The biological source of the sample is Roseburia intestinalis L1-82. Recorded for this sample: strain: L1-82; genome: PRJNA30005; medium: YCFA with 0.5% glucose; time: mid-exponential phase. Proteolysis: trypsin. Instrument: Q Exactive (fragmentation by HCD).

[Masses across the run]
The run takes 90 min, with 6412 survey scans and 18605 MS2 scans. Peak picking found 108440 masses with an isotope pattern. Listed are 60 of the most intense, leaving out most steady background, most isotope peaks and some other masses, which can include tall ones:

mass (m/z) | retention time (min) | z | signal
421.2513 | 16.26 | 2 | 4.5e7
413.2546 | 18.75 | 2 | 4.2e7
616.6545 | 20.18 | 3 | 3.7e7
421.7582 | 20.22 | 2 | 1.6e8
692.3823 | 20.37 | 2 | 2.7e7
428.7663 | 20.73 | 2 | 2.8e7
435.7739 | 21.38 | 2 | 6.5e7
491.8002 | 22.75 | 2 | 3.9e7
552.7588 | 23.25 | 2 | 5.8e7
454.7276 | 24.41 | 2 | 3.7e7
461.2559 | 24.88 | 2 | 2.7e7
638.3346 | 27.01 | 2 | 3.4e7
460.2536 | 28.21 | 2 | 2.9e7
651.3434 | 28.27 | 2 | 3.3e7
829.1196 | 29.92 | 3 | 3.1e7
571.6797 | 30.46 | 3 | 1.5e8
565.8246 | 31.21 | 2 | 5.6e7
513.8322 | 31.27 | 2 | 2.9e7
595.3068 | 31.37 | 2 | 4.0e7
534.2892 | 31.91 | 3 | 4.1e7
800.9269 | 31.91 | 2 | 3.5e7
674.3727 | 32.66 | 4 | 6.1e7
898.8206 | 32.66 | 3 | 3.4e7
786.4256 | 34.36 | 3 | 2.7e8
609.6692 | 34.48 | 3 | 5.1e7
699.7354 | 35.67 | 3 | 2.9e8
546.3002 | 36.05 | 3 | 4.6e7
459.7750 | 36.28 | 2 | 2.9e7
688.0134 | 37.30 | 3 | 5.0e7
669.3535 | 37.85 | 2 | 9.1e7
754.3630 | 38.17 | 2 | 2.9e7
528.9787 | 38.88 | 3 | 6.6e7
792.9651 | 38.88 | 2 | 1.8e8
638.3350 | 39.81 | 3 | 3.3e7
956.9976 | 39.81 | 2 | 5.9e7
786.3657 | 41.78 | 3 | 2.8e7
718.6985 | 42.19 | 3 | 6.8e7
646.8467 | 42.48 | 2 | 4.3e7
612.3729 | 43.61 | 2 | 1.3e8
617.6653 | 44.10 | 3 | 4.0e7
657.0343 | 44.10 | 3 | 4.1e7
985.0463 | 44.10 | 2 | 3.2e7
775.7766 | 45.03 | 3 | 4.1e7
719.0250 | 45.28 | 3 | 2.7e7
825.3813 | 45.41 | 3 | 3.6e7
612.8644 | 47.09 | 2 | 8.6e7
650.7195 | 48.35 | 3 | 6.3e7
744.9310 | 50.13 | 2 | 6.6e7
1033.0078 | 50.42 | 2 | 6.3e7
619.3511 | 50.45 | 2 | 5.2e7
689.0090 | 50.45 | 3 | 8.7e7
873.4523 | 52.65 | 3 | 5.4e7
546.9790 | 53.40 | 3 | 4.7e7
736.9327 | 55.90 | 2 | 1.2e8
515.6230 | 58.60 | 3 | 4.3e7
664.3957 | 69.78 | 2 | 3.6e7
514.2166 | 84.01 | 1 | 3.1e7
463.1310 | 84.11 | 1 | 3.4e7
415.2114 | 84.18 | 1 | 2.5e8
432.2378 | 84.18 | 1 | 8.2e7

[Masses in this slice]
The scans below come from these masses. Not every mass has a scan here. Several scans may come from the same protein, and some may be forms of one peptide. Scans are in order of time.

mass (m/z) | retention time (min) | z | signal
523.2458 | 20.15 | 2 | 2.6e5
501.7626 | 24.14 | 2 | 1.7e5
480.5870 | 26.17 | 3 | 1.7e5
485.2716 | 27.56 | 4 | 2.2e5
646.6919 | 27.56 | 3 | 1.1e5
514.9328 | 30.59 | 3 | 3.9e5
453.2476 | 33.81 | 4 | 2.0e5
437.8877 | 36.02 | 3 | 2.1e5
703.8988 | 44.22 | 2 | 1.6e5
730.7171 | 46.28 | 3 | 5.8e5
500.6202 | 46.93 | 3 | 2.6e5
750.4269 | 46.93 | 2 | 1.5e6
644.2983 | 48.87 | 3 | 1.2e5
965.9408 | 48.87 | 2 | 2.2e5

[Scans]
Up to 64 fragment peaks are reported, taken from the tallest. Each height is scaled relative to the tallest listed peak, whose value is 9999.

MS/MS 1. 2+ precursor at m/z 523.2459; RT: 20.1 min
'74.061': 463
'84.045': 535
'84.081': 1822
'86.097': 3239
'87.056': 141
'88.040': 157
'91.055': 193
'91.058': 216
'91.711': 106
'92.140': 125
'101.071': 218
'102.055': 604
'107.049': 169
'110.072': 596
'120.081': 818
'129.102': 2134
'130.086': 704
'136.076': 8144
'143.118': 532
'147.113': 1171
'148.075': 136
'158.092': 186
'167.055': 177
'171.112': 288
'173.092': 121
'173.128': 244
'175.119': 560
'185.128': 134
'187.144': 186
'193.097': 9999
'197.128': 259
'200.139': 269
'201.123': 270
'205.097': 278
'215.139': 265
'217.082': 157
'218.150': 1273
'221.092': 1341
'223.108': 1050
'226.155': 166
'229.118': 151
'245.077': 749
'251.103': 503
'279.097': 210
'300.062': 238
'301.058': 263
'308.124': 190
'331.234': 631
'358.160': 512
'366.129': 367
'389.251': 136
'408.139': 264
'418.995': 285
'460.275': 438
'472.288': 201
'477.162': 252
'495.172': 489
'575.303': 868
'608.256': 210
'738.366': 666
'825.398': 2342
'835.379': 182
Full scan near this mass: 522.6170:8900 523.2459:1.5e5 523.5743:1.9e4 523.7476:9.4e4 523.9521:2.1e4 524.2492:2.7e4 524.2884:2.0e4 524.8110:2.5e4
Peak assignments:
193.097: a2
136.076: imm(Y)
86.097: imm(L/I)
825.398: y7
129.102: y1-H2O
84.081: imm(K-NH3)
221.092: b2
218.150: y2
147.113: y1
223.108: internal-YS-CO
575.303: y5
245.077: internal-DE
130.086: y1-NH3
738.366: y6
331.234: y3
102.055: imm(E)
84.045: imm(E-H2O)
358.160: internal-DEL
251.103: internal-YS
495.172: internal-SYDE
460.275: y4
366.129: internal-SYD
201.123: y2-NH3
200.139: y2-H2O
408.139: internal-YDE
279.097: internal-YD
308.124: b3
88.040: imm(D)
217.082: internal-DE-CO
185.128: internal-LA
Top candidate: GYSYDELAK
How sure: near certain

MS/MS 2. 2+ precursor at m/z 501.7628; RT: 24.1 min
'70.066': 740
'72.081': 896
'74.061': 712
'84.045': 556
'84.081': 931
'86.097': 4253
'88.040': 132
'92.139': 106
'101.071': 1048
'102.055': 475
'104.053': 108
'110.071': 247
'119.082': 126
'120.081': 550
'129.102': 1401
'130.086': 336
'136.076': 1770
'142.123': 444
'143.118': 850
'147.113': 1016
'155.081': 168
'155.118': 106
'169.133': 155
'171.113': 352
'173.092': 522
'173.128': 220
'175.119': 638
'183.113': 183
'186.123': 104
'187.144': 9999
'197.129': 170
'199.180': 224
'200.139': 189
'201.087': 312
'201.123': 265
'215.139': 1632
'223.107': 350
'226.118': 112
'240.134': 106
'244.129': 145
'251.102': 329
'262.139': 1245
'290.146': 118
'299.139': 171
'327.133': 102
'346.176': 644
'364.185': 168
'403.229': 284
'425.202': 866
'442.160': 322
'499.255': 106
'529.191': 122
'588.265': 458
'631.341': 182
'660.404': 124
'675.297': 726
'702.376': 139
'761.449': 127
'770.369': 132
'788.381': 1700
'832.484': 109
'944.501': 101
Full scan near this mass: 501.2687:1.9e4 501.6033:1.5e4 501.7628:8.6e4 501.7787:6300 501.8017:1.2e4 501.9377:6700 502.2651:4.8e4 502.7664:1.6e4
Peak assignments:
187.144: a2
86.097: imm(L/I)
136.076: imm(Y)
788.381: y6
215.139: b2
129.102: y1-H2O
262.139: y2
147.113: y1
84.081: imm(K-NH3)
425.202: y3
675.297: y5
74.061: a1
346.176: internal-LSY-H2O
588.265: y4
223.107: internal-SY-CO
130.086: y1-NH3
251.102: internal-SY
442.160: internal-YYD
201.123: internal-LS
173.128: internal-LS-CO
183.113: internal-LS-H2O
299.139: internal-YY-CO
197.129: b2-H2O
364.185: internal-LSY
244.129: y2-H2O
88.040: imm(D)
770.369: y6-H2O
529.191: internal-SYYD
327.133: internal-YY
Top candidate: TILSYYDK
How sure: near certain

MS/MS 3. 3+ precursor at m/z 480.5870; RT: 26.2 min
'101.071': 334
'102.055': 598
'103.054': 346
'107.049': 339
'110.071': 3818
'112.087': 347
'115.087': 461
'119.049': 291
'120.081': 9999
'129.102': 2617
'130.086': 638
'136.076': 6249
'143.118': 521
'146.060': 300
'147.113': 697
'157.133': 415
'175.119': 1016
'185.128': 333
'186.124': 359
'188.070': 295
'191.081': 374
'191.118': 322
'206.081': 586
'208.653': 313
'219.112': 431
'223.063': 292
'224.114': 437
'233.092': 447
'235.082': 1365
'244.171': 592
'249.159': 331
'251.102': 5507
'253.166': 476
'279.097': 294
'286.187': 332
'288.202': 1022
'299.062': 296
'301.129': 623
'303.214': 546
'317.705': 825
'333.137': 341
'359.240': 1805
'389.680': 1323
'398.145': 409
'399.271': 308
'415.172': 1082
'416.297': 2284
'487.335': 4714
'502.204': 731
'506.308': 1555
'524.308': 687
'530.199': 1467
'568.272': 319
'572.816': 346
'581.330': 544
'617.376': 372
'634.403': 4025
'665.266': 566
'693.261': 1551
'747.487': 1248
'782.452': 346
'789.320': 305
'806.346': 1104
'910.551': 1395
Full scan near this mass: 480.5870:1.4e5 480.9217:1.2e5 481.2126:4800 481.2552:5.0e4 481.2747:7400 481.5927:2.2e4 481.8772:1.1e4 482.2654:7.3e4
Peak assignments:
120.081: imm(F)
136.076: imm(Y)
251.102: a2
487.335: y4
634.403: y5
110.071: imm(H)
129.102: y1-H2O
416.297: y3
693.261: b5
530.199: b4
910.551: y7
747.487: y6
806.346: b6
415.172: internal-YNH
317.705: y5++
502.204: a4
147.113: y1
524.308: y8++
130.086: y1-NH3
301.129: internal-HY
244.171: y4++
665.266: a5
303.214: y2
581.330: y9++
219.112: internal-FA
157.133: internal-AL-CO
617.376: y5-NH3
112.087: imm(R-NH3)
572.816: y9-NH3++
185.128: internal-AL
286.187: y2-NH3
191.118: internal-FA-CO
208.653: y3++
399.271: y3-NH3
789.320: b6-NH3
279.097: b2
Top candidate: DYNHYLFALRK
How sure: near certain

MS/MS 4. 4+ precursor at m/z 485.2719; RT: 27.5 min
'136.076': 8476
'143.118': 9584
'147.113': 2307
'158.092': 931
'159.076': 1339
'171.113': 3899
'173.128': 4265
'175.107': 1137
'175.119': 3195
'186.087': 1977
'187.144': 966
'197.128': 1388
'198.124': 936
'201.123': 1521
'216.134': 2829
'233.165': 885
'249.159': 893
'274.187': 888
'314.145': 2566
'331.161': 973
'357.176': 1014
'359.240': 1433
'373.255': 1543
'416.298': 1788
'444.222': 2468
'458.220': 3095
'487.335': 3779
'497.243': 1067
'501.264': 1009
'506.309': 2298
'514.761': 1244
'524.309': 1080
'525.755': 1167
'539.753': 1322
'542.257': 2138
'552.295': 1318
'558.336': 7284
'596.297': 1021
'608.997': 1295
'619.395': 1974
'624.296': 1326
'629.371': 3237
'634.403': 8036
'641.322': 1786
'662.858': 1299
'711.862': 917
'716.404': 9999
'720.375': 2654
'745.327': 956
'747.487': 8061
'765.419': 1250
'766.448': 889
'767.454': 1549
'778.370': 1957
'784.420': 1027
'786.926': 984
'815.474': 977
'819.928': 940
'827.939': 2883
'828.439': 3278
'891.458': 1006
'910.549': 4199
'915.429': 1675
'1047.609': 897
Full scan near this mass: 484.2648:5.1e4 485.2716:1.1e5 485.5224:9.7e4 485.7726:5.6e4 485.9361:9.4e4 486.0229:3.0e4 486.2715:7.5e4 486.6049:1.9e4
Compared with scan 3, this peptide measures about 498.32 Da heavier. Shared peaks include that scan's y1, y3, y4, y5, y6, y7 and y8++.
Peak assignments:
143.118: a2
136.076: imm(Y)
747.487: y6
634.403: y5
173.128: internal-IS-CO
910.549: y7
171.113: b2
487.335: y4
828.439: y13++ M+1
827.939: y13++
216.134: internal-SK
720.375: y11++
147.113: y1
416.298: y3
201.123: internal-IS
552.295: y13+++
662.858: y10++
608.997: y15+++
514.761: b9++
524.309: y8++
784.420: y12++
596.297: b10++
891.458: b8
331.161: internal-SKD
198.124: internal-SK-H2O
711.862: y11-NH3++
1047.609: y8
Top candidate: LGISKDYNHYLFALRK
How sure: near certain
Probable second peptide in the scan: NAQIDVVSAGQVVR/3 at m/z 485.94, with y1 175.119, b2 186.087, y2 274.187, b3 314.145, y3 373.255, b5 542.257, y5 558.336, y6 629.371, b6 641.322, y7 716.404, y8 815.474

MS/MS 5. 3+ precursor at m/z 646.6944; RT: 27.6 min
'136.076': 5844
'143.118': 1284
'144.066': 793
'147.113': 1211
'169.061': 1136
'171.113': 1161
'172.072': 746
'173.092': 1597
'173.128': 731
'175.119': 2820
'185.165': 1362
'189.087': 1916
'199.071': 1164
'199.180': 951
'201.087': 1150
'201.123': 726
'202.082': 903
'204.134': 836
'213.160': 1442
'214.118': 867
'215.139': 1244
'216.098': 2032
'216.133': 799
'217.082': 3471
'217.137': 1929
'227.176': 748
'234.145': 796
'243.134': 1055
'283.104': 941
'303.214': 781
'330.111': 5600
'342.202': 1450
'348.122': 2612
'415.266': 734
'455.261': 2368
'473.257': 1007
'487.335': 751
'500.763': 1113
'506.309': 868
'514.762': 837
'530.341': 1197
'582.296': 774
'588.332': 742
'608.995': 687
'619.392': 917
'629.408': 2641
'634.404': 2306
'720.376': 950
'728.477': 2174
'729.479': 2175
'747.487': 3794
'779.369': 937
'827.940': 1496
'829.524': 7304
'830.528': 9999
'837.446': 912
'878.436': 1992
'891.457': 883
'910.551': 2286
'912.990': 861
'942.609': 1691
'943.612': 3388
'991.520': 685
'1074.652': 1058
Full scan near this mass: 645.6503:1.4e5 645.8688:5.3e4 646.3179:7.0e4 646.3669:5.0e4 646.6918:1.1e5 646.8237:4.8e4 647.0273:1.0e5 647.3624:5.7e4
Same neutral mass as scan 4, at another charge and at about the same time. Recurring here: scan 4's y1, y4, y5, y6, y7, y11++, y13++ and y15+++.
Peak assignments:
136.076: imm(Y)
747.487: y6
634.404: y5
910.551: y7
827.940: y13++
143.118: a2
147.113: y1
171.113: b2
720.376: y11++
891.457: b8
912.990: y15++
514.762: b9++
303.214: y2
487.335: y4
608.995: y15+++
Top candidate: LGISKDYNHYLFALRK
How sure: near certain

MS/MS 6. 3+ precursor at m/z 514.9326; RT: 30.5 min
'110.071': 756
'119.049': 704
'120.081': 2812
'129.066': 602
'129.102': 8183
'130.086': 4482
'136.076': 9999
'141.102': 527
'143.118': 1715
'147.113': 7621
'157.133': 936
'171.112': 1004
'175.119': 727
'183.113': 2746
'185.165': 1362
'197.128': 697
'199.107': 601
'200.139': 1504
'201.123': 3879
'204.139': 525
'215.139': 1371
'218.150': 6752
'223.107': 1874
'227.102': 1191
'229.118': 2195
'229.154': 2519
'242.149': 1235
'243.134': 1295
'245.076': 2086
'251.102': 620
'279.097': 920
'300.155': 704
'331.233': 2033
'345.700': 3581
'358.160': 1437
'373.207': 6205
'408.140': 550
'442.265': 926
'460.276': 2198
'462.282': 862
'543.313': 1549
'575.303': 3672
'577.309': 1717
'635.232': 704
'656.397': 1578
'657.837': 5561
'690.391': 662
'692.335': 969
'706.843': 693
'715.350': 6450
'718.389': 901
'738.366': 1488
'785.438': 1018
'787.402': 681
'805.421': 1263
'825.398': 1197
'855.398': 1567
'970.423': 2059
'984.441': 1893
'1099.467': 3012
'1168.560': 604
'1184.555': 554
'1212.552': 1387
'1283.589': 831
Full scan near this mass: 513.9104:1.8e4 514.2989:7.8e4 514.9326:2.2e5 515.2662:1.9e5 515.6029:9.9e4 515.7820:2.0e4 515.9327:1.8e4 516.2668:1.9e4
Against scan 1, the neutral mass is about 497.30 Da heavier. Recurring here: that scan's y1, y2, y3, y4, y5, y6 and y7. Moved by the same mass: scan 1's b2 to 718.389 (b6 here), b3 to 805.421 (b7 here).
Peak assignments:
136.076: imm(Y)
129.102: y1-H2O
147.113: y1
218.150: y2
715.350: y12++
657.837: y11++
130.086: y1-NH3
201.123: a2
575.303: y5
460.276: y4
229.118: b2
245.076: internal-DE
331.233: y3
223.107: internal-YS-CO
200.139: y2-H2O
738.366: y6
358.160: internal-DEL
1212.552: b10
215.139: internal-EL-CO
243.134: internal-EL
805.421: b7
825.398: y7
442.265: y4-H2O
279.097: internal-YD
718.389: b6
706.843: y12-NH3++
787.402: b7-H2O
690.391: a6
251.102: internal-YS
1184.555: y10-NH3
408.140: internal-YDE
Top candidate: LDLRGYSYDELAK
How sure: near certain

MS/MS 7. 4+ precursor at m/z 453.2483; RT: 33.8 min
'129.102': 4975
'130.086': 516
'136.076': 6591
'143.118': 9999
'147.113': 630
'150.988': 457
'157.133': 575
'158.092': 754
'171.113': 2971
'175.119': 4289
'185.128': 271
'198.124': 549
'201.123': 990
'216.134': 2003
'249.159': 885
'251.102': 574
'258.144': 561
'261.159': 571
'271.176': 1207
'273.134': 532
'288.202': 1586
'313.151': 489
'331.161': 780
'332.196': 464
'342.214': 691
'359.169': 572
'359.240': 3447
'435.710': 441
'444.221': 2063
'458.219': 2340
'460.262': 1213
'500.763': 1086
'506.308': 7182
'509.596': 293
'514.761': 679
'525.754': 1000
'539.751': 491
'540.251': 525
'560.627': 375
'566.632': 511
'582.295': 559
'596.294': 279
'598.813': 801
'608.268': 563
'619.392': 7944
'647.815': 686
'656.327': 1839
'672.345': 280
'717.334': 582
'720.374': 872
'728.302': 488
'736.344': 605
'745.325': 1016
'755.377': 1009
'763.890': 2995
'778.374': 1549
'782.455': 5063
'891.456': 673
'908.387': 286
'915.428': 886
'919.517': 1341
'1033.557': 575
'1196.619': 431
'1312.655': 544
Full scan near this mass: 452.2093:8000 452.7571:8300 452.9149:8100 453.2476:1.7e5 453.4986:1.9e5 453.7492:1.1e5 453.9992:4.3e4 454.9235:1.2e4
Against scan 4, the neutral mass is about 128.09 Da lighter. Recurring here: scan 4's b2, b8, b9++ and b10++. Moved by the same mass: that scan's y3 to 288.202 (y2 here), y4 to 359.240 (y3 here), y5 to 506.308 (y4 here), y6 to 619.392 (y5 here), y7 to 782.455 (y6 here).
Peak assignments:
143.118: a2
619.392: y5
506.308: y4
136.076: imm(Y)
782.455: y6
175.119: y1
359.240: y3
763.890: y12++
171.113: b2
216.134: internal-SK
656.327: y10++
288.202: y2
919.517: y7
460.262: y7++
271.176: y2-NH3
755.377: y12-NH3++
201.123: internal-IS
720.374: y11++
598.813: y9++
331.161: internal-SKD
158.092: y1-NH3
342.214: y3-NH3
647.815: y10-NH3++
514.761: b9++
891.456: b8
1033.557: y8
157.133: internal-AL-CO
261.159: internal-LF
258.144: internal-GIS
198.124: internal-SK-H2O
313.151: internal-SKD-H2O
332.196: internal-LFA
1196.619: y9
509.596: y12+++
596.294: b10++
185.128: internal-AL
Top candidate: LGISKDYNHYLFALR
How sure: near certain

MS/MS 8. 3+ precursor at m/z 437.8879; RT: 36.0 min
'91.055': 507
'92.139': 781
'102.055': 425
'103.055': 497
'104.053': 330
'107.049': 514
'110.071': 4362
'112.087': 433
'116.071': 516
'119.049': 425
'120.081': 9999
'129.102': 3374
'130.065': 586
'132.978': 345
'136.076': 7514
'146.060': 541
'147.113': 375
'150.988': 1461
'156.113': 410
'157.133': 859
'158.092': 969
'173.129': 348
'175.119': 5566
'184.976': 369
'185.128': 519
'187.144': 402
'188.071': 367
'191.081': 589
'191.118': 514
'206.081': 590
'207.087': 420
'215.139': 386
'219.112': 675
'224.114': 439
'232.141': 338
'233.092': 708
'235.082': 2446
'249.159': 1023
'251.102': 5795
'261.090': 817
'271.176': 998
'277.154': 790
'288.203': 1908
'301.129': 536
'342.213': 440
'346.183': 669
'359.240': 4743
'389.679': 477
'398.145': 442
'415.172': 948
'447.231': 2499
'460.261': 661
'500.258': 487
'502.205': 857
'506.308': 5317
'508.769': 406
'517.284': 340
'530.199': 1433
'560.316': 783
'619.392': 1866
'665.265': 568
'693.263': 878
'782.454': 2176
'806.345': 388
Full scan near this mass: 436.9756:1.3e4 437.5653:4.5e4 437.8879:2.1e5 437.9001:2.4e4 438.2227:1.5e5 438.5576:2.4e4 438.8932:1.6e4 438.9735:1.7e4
Relative to scan 3, this peptide measures about 128.10 Da lighter. The peaks in common include scan 3's b4, b5 and b6. Shifted by that mass: that scan's y2 to 175.119 (y1 here), y3 to 288.203 (y2 here), y4 to 359.240 (y3 here), y5 to 506.308 (y4 here), y6 to 619.392 (y5 here).
Peak assignments:
120.081: imm(F)
136.076: imm(Y)
251.102: a2
175.119: y1
506.308: y4
359.240: y3
110.071: imm(H)
782.454: y6
288.203: y2
619.392: y5
530.199: b4
249.159: internal-YL-CO
271.176: y2-NH3
158.092: y1-NH3
415.172: internal-YNH
693.263: b5
157.133: internal-AL-CO
502.205: a4
261.090: b2-H2O
277.154: internal-YL
219.112: internal-FA
460.261: y7++
665.265: a5
301.129: internal-HY
185.128: internal-AL
191.118: internal-FA-CO
342.213: y3-NH3
112.087: imm(R-NH3)
508.769: y8-NH3++
806.345: b6
517.284: y8++
Top candidate: DYNHYLFALR
How sure: near certain

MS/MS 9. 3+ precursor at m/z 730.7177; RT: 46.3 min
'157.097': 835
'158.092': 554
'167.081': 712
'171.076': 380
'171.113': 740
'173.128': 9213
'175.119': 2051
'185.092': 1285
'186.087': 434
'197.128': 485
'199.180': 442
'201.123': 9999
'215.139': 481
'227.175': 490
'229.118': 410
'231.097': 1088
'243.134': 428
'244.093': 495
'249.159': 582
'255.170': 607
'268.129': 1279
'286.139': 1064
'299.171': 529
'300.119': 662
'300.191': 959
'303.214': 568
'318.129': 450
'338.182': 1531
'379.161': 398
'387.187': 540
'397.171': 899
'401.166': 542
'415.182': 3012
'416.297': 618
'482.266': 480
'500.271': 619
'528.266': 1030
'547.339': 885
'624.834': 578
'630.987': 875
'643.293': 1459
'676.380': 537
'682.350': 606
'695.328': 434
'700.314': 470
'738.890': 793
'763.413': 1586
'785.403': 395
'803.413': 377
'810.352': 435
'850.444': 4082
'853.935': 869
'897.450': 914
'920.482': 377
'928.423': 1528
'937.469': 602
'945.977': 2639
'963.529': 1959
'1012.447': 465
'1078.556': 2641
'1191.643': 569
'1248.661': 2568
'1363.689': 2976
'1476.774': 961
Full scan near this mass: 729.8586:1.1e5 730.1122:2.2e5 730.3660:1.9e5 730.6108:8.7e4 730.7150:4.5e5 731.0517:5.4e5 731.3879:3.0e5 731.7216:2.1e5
Peak assignments:
201.123: b2
173.128: a2
850.444: y7
415.182: internal-PSTE
1363.689: y12
1078.556: y9
945.977: y17++
1248.661: y11
175.119: y1
963.529: y8
763.413: y6
643.293: internal-PSTEID
185.092: internal-PS
268.129: internal-PST-H2O
231.097: internal-TE
286.139: internal-PST
528.266: internal-PSTEI
1476.774: y13
300.191: b3
897.450: y16++
547.339: y4
630.987: y17+++
853.935: y15++
157.097: internal-PS-CO
738.890: y13++
171.113: internal-GL
167.081: internal-PS-H2O
300.119: internal-STE-H2O
416.297: y3
682.350: y12++
937.469: y17-NH3++
624.834: y11++
1191.643: y10
303.214: y2
158.092: y1-NH3
401.166: internal-DGLD
676.380: y5
197.128: internal-VP
215.139: internal-EI-CO
482.266: y8++
318.129: internal-STE
243.134: internal-EI
229.118: internal-ID
803.413: y14++
Top candidate: SLVPSTEIDGLDISSEMLKR
How sure: near certain

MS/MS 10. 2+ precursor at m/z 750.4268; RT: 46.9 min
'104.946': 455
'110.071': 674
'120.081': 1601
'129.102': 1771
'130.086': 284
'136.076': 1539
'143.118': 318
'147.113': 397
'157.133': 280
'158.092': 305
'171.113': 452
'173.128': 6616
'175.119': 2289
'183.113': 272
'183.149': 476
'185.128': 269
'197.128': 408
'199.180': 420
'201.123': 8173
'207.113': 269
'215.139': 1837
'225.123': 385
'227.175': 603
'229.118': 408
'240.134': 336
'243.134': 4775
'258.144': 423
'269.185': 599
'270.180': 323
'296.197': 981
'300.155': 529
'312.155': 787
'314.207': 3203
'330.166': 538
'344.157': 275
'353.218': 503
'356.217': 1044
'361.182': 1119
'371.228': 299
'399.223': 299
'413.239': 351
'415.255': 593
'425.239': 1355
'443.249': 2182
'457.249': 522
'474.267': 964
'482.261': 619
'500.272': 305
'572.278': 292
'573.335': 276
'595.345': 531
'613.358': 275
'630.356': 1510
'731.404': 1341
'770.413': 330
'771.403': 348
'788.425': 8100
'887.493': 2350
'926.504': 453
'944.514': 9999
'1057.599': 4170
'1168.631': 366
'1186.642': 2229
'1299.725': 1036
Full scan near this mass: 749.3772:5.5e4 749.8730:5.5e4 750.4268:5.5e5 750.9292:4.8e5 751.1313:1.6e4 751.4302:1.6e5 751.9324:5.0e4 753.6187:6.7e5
Peak assignments:
944.514: y10
201.123: b2
788.425: y8
173.128: a2
243.134: internal-LE
1057.599: y11
314.207: b3
887.493: y9
175.119: y1
1186.642: y12
443.249: b4
215.139: internal-LE-CO
630.356: y6
425.239: b4-H2O
731.404: y7
361.182: y3
356.217: internal-ILE
1299.725: y13
296.197: b3-H2O
474.267: y4
227.175: internal-IL
415.255: a4
595.345: b6-H2O
300.155: internal-ELG
926.504: y10-H2O
171.113: internal-LG
258.144: internal-VGT
199.180: internal-IL-CO
225.123: internal-LE-H2O
1168.631: y12-H2O
413.239: internal-LELG
771.403: y8-NH3
240.134: internal-VGT-H2O
770.413: y8-H2O
270.180: internal-LGV
143.118: internal-LG-CO
158.092: y1-NH3
399.223: internal-ELGV
371.228: internal-TGVL
573.335: y5
613.358: b6
344.157: y3-NH3
183.113: b2-H2O
Top candidate: SILELGVGTGVLGER
How sure: near certain

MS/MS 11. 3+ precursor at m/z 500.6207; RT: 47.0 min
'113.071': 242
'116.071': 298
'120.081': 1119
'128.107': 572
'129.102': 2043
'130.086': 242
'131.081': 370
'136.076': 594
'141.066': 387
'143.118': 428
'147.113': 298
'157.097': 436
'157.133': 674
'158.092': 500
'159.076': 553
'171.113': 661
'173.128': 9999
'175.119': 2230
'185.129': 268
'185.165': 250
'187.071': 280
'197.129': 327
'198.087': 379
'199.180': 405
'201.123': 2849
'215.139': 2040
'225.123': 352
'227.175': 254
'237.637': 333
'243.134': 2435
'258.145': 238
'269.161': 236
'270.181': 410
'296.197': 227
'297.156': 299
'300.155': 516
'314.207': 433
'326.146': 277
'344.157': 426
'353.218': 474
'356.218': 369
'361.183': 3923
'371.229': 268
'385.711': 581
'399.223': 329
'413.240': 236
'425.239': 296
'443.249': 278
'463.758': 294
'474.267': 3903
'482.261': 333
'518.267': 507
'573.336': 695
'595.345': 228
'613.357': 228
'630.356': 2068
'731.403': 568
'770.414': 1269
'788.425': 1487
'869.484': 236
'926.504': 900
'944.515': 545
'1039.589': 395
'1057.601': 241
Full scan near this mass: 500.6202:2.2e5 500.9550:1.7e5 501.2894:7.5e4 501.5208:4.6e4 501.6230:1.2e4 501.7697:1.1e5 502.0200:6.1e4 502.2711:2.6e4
The same neutral mass as scan 10, at another charge and at about the same time. Shared peaks include scan 10's y3, y4, y5, y6, y7, y8, y10 and y11.
Peak assignments:
173.128: a2
361.183: y3
474.267: y4
201.123: b2
243.134: internal-LE
175.119: y1
630.356: y6
129.102: internal-GV-CO
215.139: internal-LE-CO
788.425: y8
770.414: y8-H2O
926.504: y10-H2O
573.336: y5
171.113: internal-LG
385.711: y8-H2O++
731.403: y7
159.076: internal-GT
944.515: y10
300.155: internal-ELG
158.092: y1-NH3
157.097: internal-GV
314.207: b3
143.118: internal-LG-CO
344.157: y3-NH3
270.181: internal-LGV
199.180: internal-IL-CO
1039.589: y11-H2O
141.066: internal-GT-H2O
131.081: internal-GT-CO
356.218: internal-ILE
225.123: internal-LE-H2O
237.637: y4++
399.223: internal-ELGV
425.239: b4-H2O
463.758: y10-H2O++
187.071: internal-GE
443.249: b4
371.229: internal-TGVL
227.175: internal-IL
1057.601: y11
258.145: internal-VGT
869.484: y9-H2O
413.240: internal-LELG
595.345: b6-H2O
613.357: b6
296.197: b3-H2O
Top candidate: SILELGVGTGVLGER
How sure: near certain

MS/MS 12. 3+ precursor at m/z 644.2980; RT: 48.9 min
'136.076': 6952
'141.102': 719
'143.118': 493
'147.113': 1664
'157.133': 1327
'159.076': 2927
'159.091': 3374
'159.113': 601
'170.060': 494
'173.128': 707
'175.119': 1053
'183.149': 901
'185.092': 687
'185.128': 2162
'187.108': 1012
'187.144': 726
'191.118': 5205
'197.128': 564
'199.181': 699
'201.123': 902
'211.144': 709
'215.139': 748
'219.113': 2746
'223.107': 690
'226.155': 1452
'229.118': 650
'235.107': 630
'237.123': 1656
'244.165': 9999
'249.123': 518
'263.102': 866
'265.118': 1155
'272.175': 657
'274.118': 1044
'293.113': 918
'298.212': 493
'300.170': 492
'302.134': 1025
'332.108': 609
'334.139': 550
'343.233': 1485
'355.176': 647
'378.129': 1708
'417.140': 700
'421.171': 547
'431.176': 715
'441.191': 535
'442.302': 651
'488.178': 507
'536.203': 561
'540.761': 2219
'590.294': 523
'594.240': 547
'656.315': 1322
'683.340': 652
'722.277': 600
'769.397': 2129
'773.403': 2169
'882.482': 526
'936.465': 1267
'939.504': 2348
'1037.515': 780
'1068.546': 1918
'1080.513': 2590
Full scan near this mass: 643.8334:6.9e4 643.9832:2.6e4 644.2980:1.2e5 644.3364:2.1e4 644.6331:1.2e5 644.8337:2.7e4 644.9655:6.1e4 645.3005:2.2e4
Peak assignments:
244.165: y2
136.076: imm(Y)
159.091: imm(W)
159.076: b2
773.403: y7
378.129: internal-FDD
147.113: y1
343.233: y3
226.155: y2-H2O
936.465: y8
302.134: internal-SDV
1037.515: y9
431.176: internal-ESDV
417.140: internal-DDW
442.302: y4
332.108: internal-ESD
722.277: b6
536.203: b5
334.139: internal-AFD
421.171: b4
488.178: internal-DDWA
Top candidate: SAFDDWATTYESDVVPK
How sure: near certain
Probable second peptide in the scan: AFEGLLNRYFG/2 at m/z 643.83, with b2 219.113, y2 223.107, y5 656.315, y6 769.397, y7 882.482, y8 939.504, y9 1068.546

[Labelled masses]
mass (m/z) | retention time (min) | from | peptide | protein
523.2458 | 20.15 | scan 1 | GYSYDELAK | Methyltransferase domain protein (C7GHK5)
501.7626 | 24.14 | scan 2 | TILSYYDK | Methyltransferase domain protein (C7GHK5)
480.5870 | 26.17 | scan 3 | DYNHYLFALRK | Methyltransferase domain protein (C7GHK5)
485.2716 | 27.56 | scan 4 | LGISKDYNHYLFALRK | Methyltransferase domain protein (C7GHK5)
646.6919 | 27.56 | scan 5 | LGISKDYNHYLFALRK | Methyltransferase domain protein (C7GHK5)
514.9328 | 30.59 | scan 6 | LDLRGYSYDELAK | Methyltransferase domain protein (C7GHK5)
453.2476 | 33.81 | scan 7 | LGISKDYNHYLFALR | Methyltransferase domain protein (C7GHK5)
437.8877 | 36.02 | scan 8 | DYNHYLFALR | Methyltransferase domain protein (C7GHK5)
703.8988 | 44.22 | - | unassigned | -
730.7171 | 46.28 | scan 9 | SLVPSTEIDGLDISSEMLKR | Methyltransferase domain protein (C7GHK5)
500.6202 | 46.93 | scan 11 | SILELGVGTGVLGER | Methyltransferase domain protein (C7GHK5)
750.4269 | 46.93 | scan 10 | SILELGVGTGVLGER | Methyltransferase domain protein (C7GHK5)
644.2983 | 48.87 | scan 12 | SAFDDWATTYESDVVPK | Methyltransferase domain protein (C7GHK5)
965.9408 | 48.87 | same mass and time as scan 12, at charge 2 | SAFDDWATTYESDVVPK | Methyltransferase domain protein (C7GHK5)

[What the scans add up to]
- Scans 1, 2, 3, 4, 5, 6, 7, 8, 9, 10, 11 and 12: 10 peptides of Methyltransferase domain protein (ubiE_1, C7GHK5). These scans cover residues 9-46, 52-66, 69-88 and 200-215 of its 217 residues.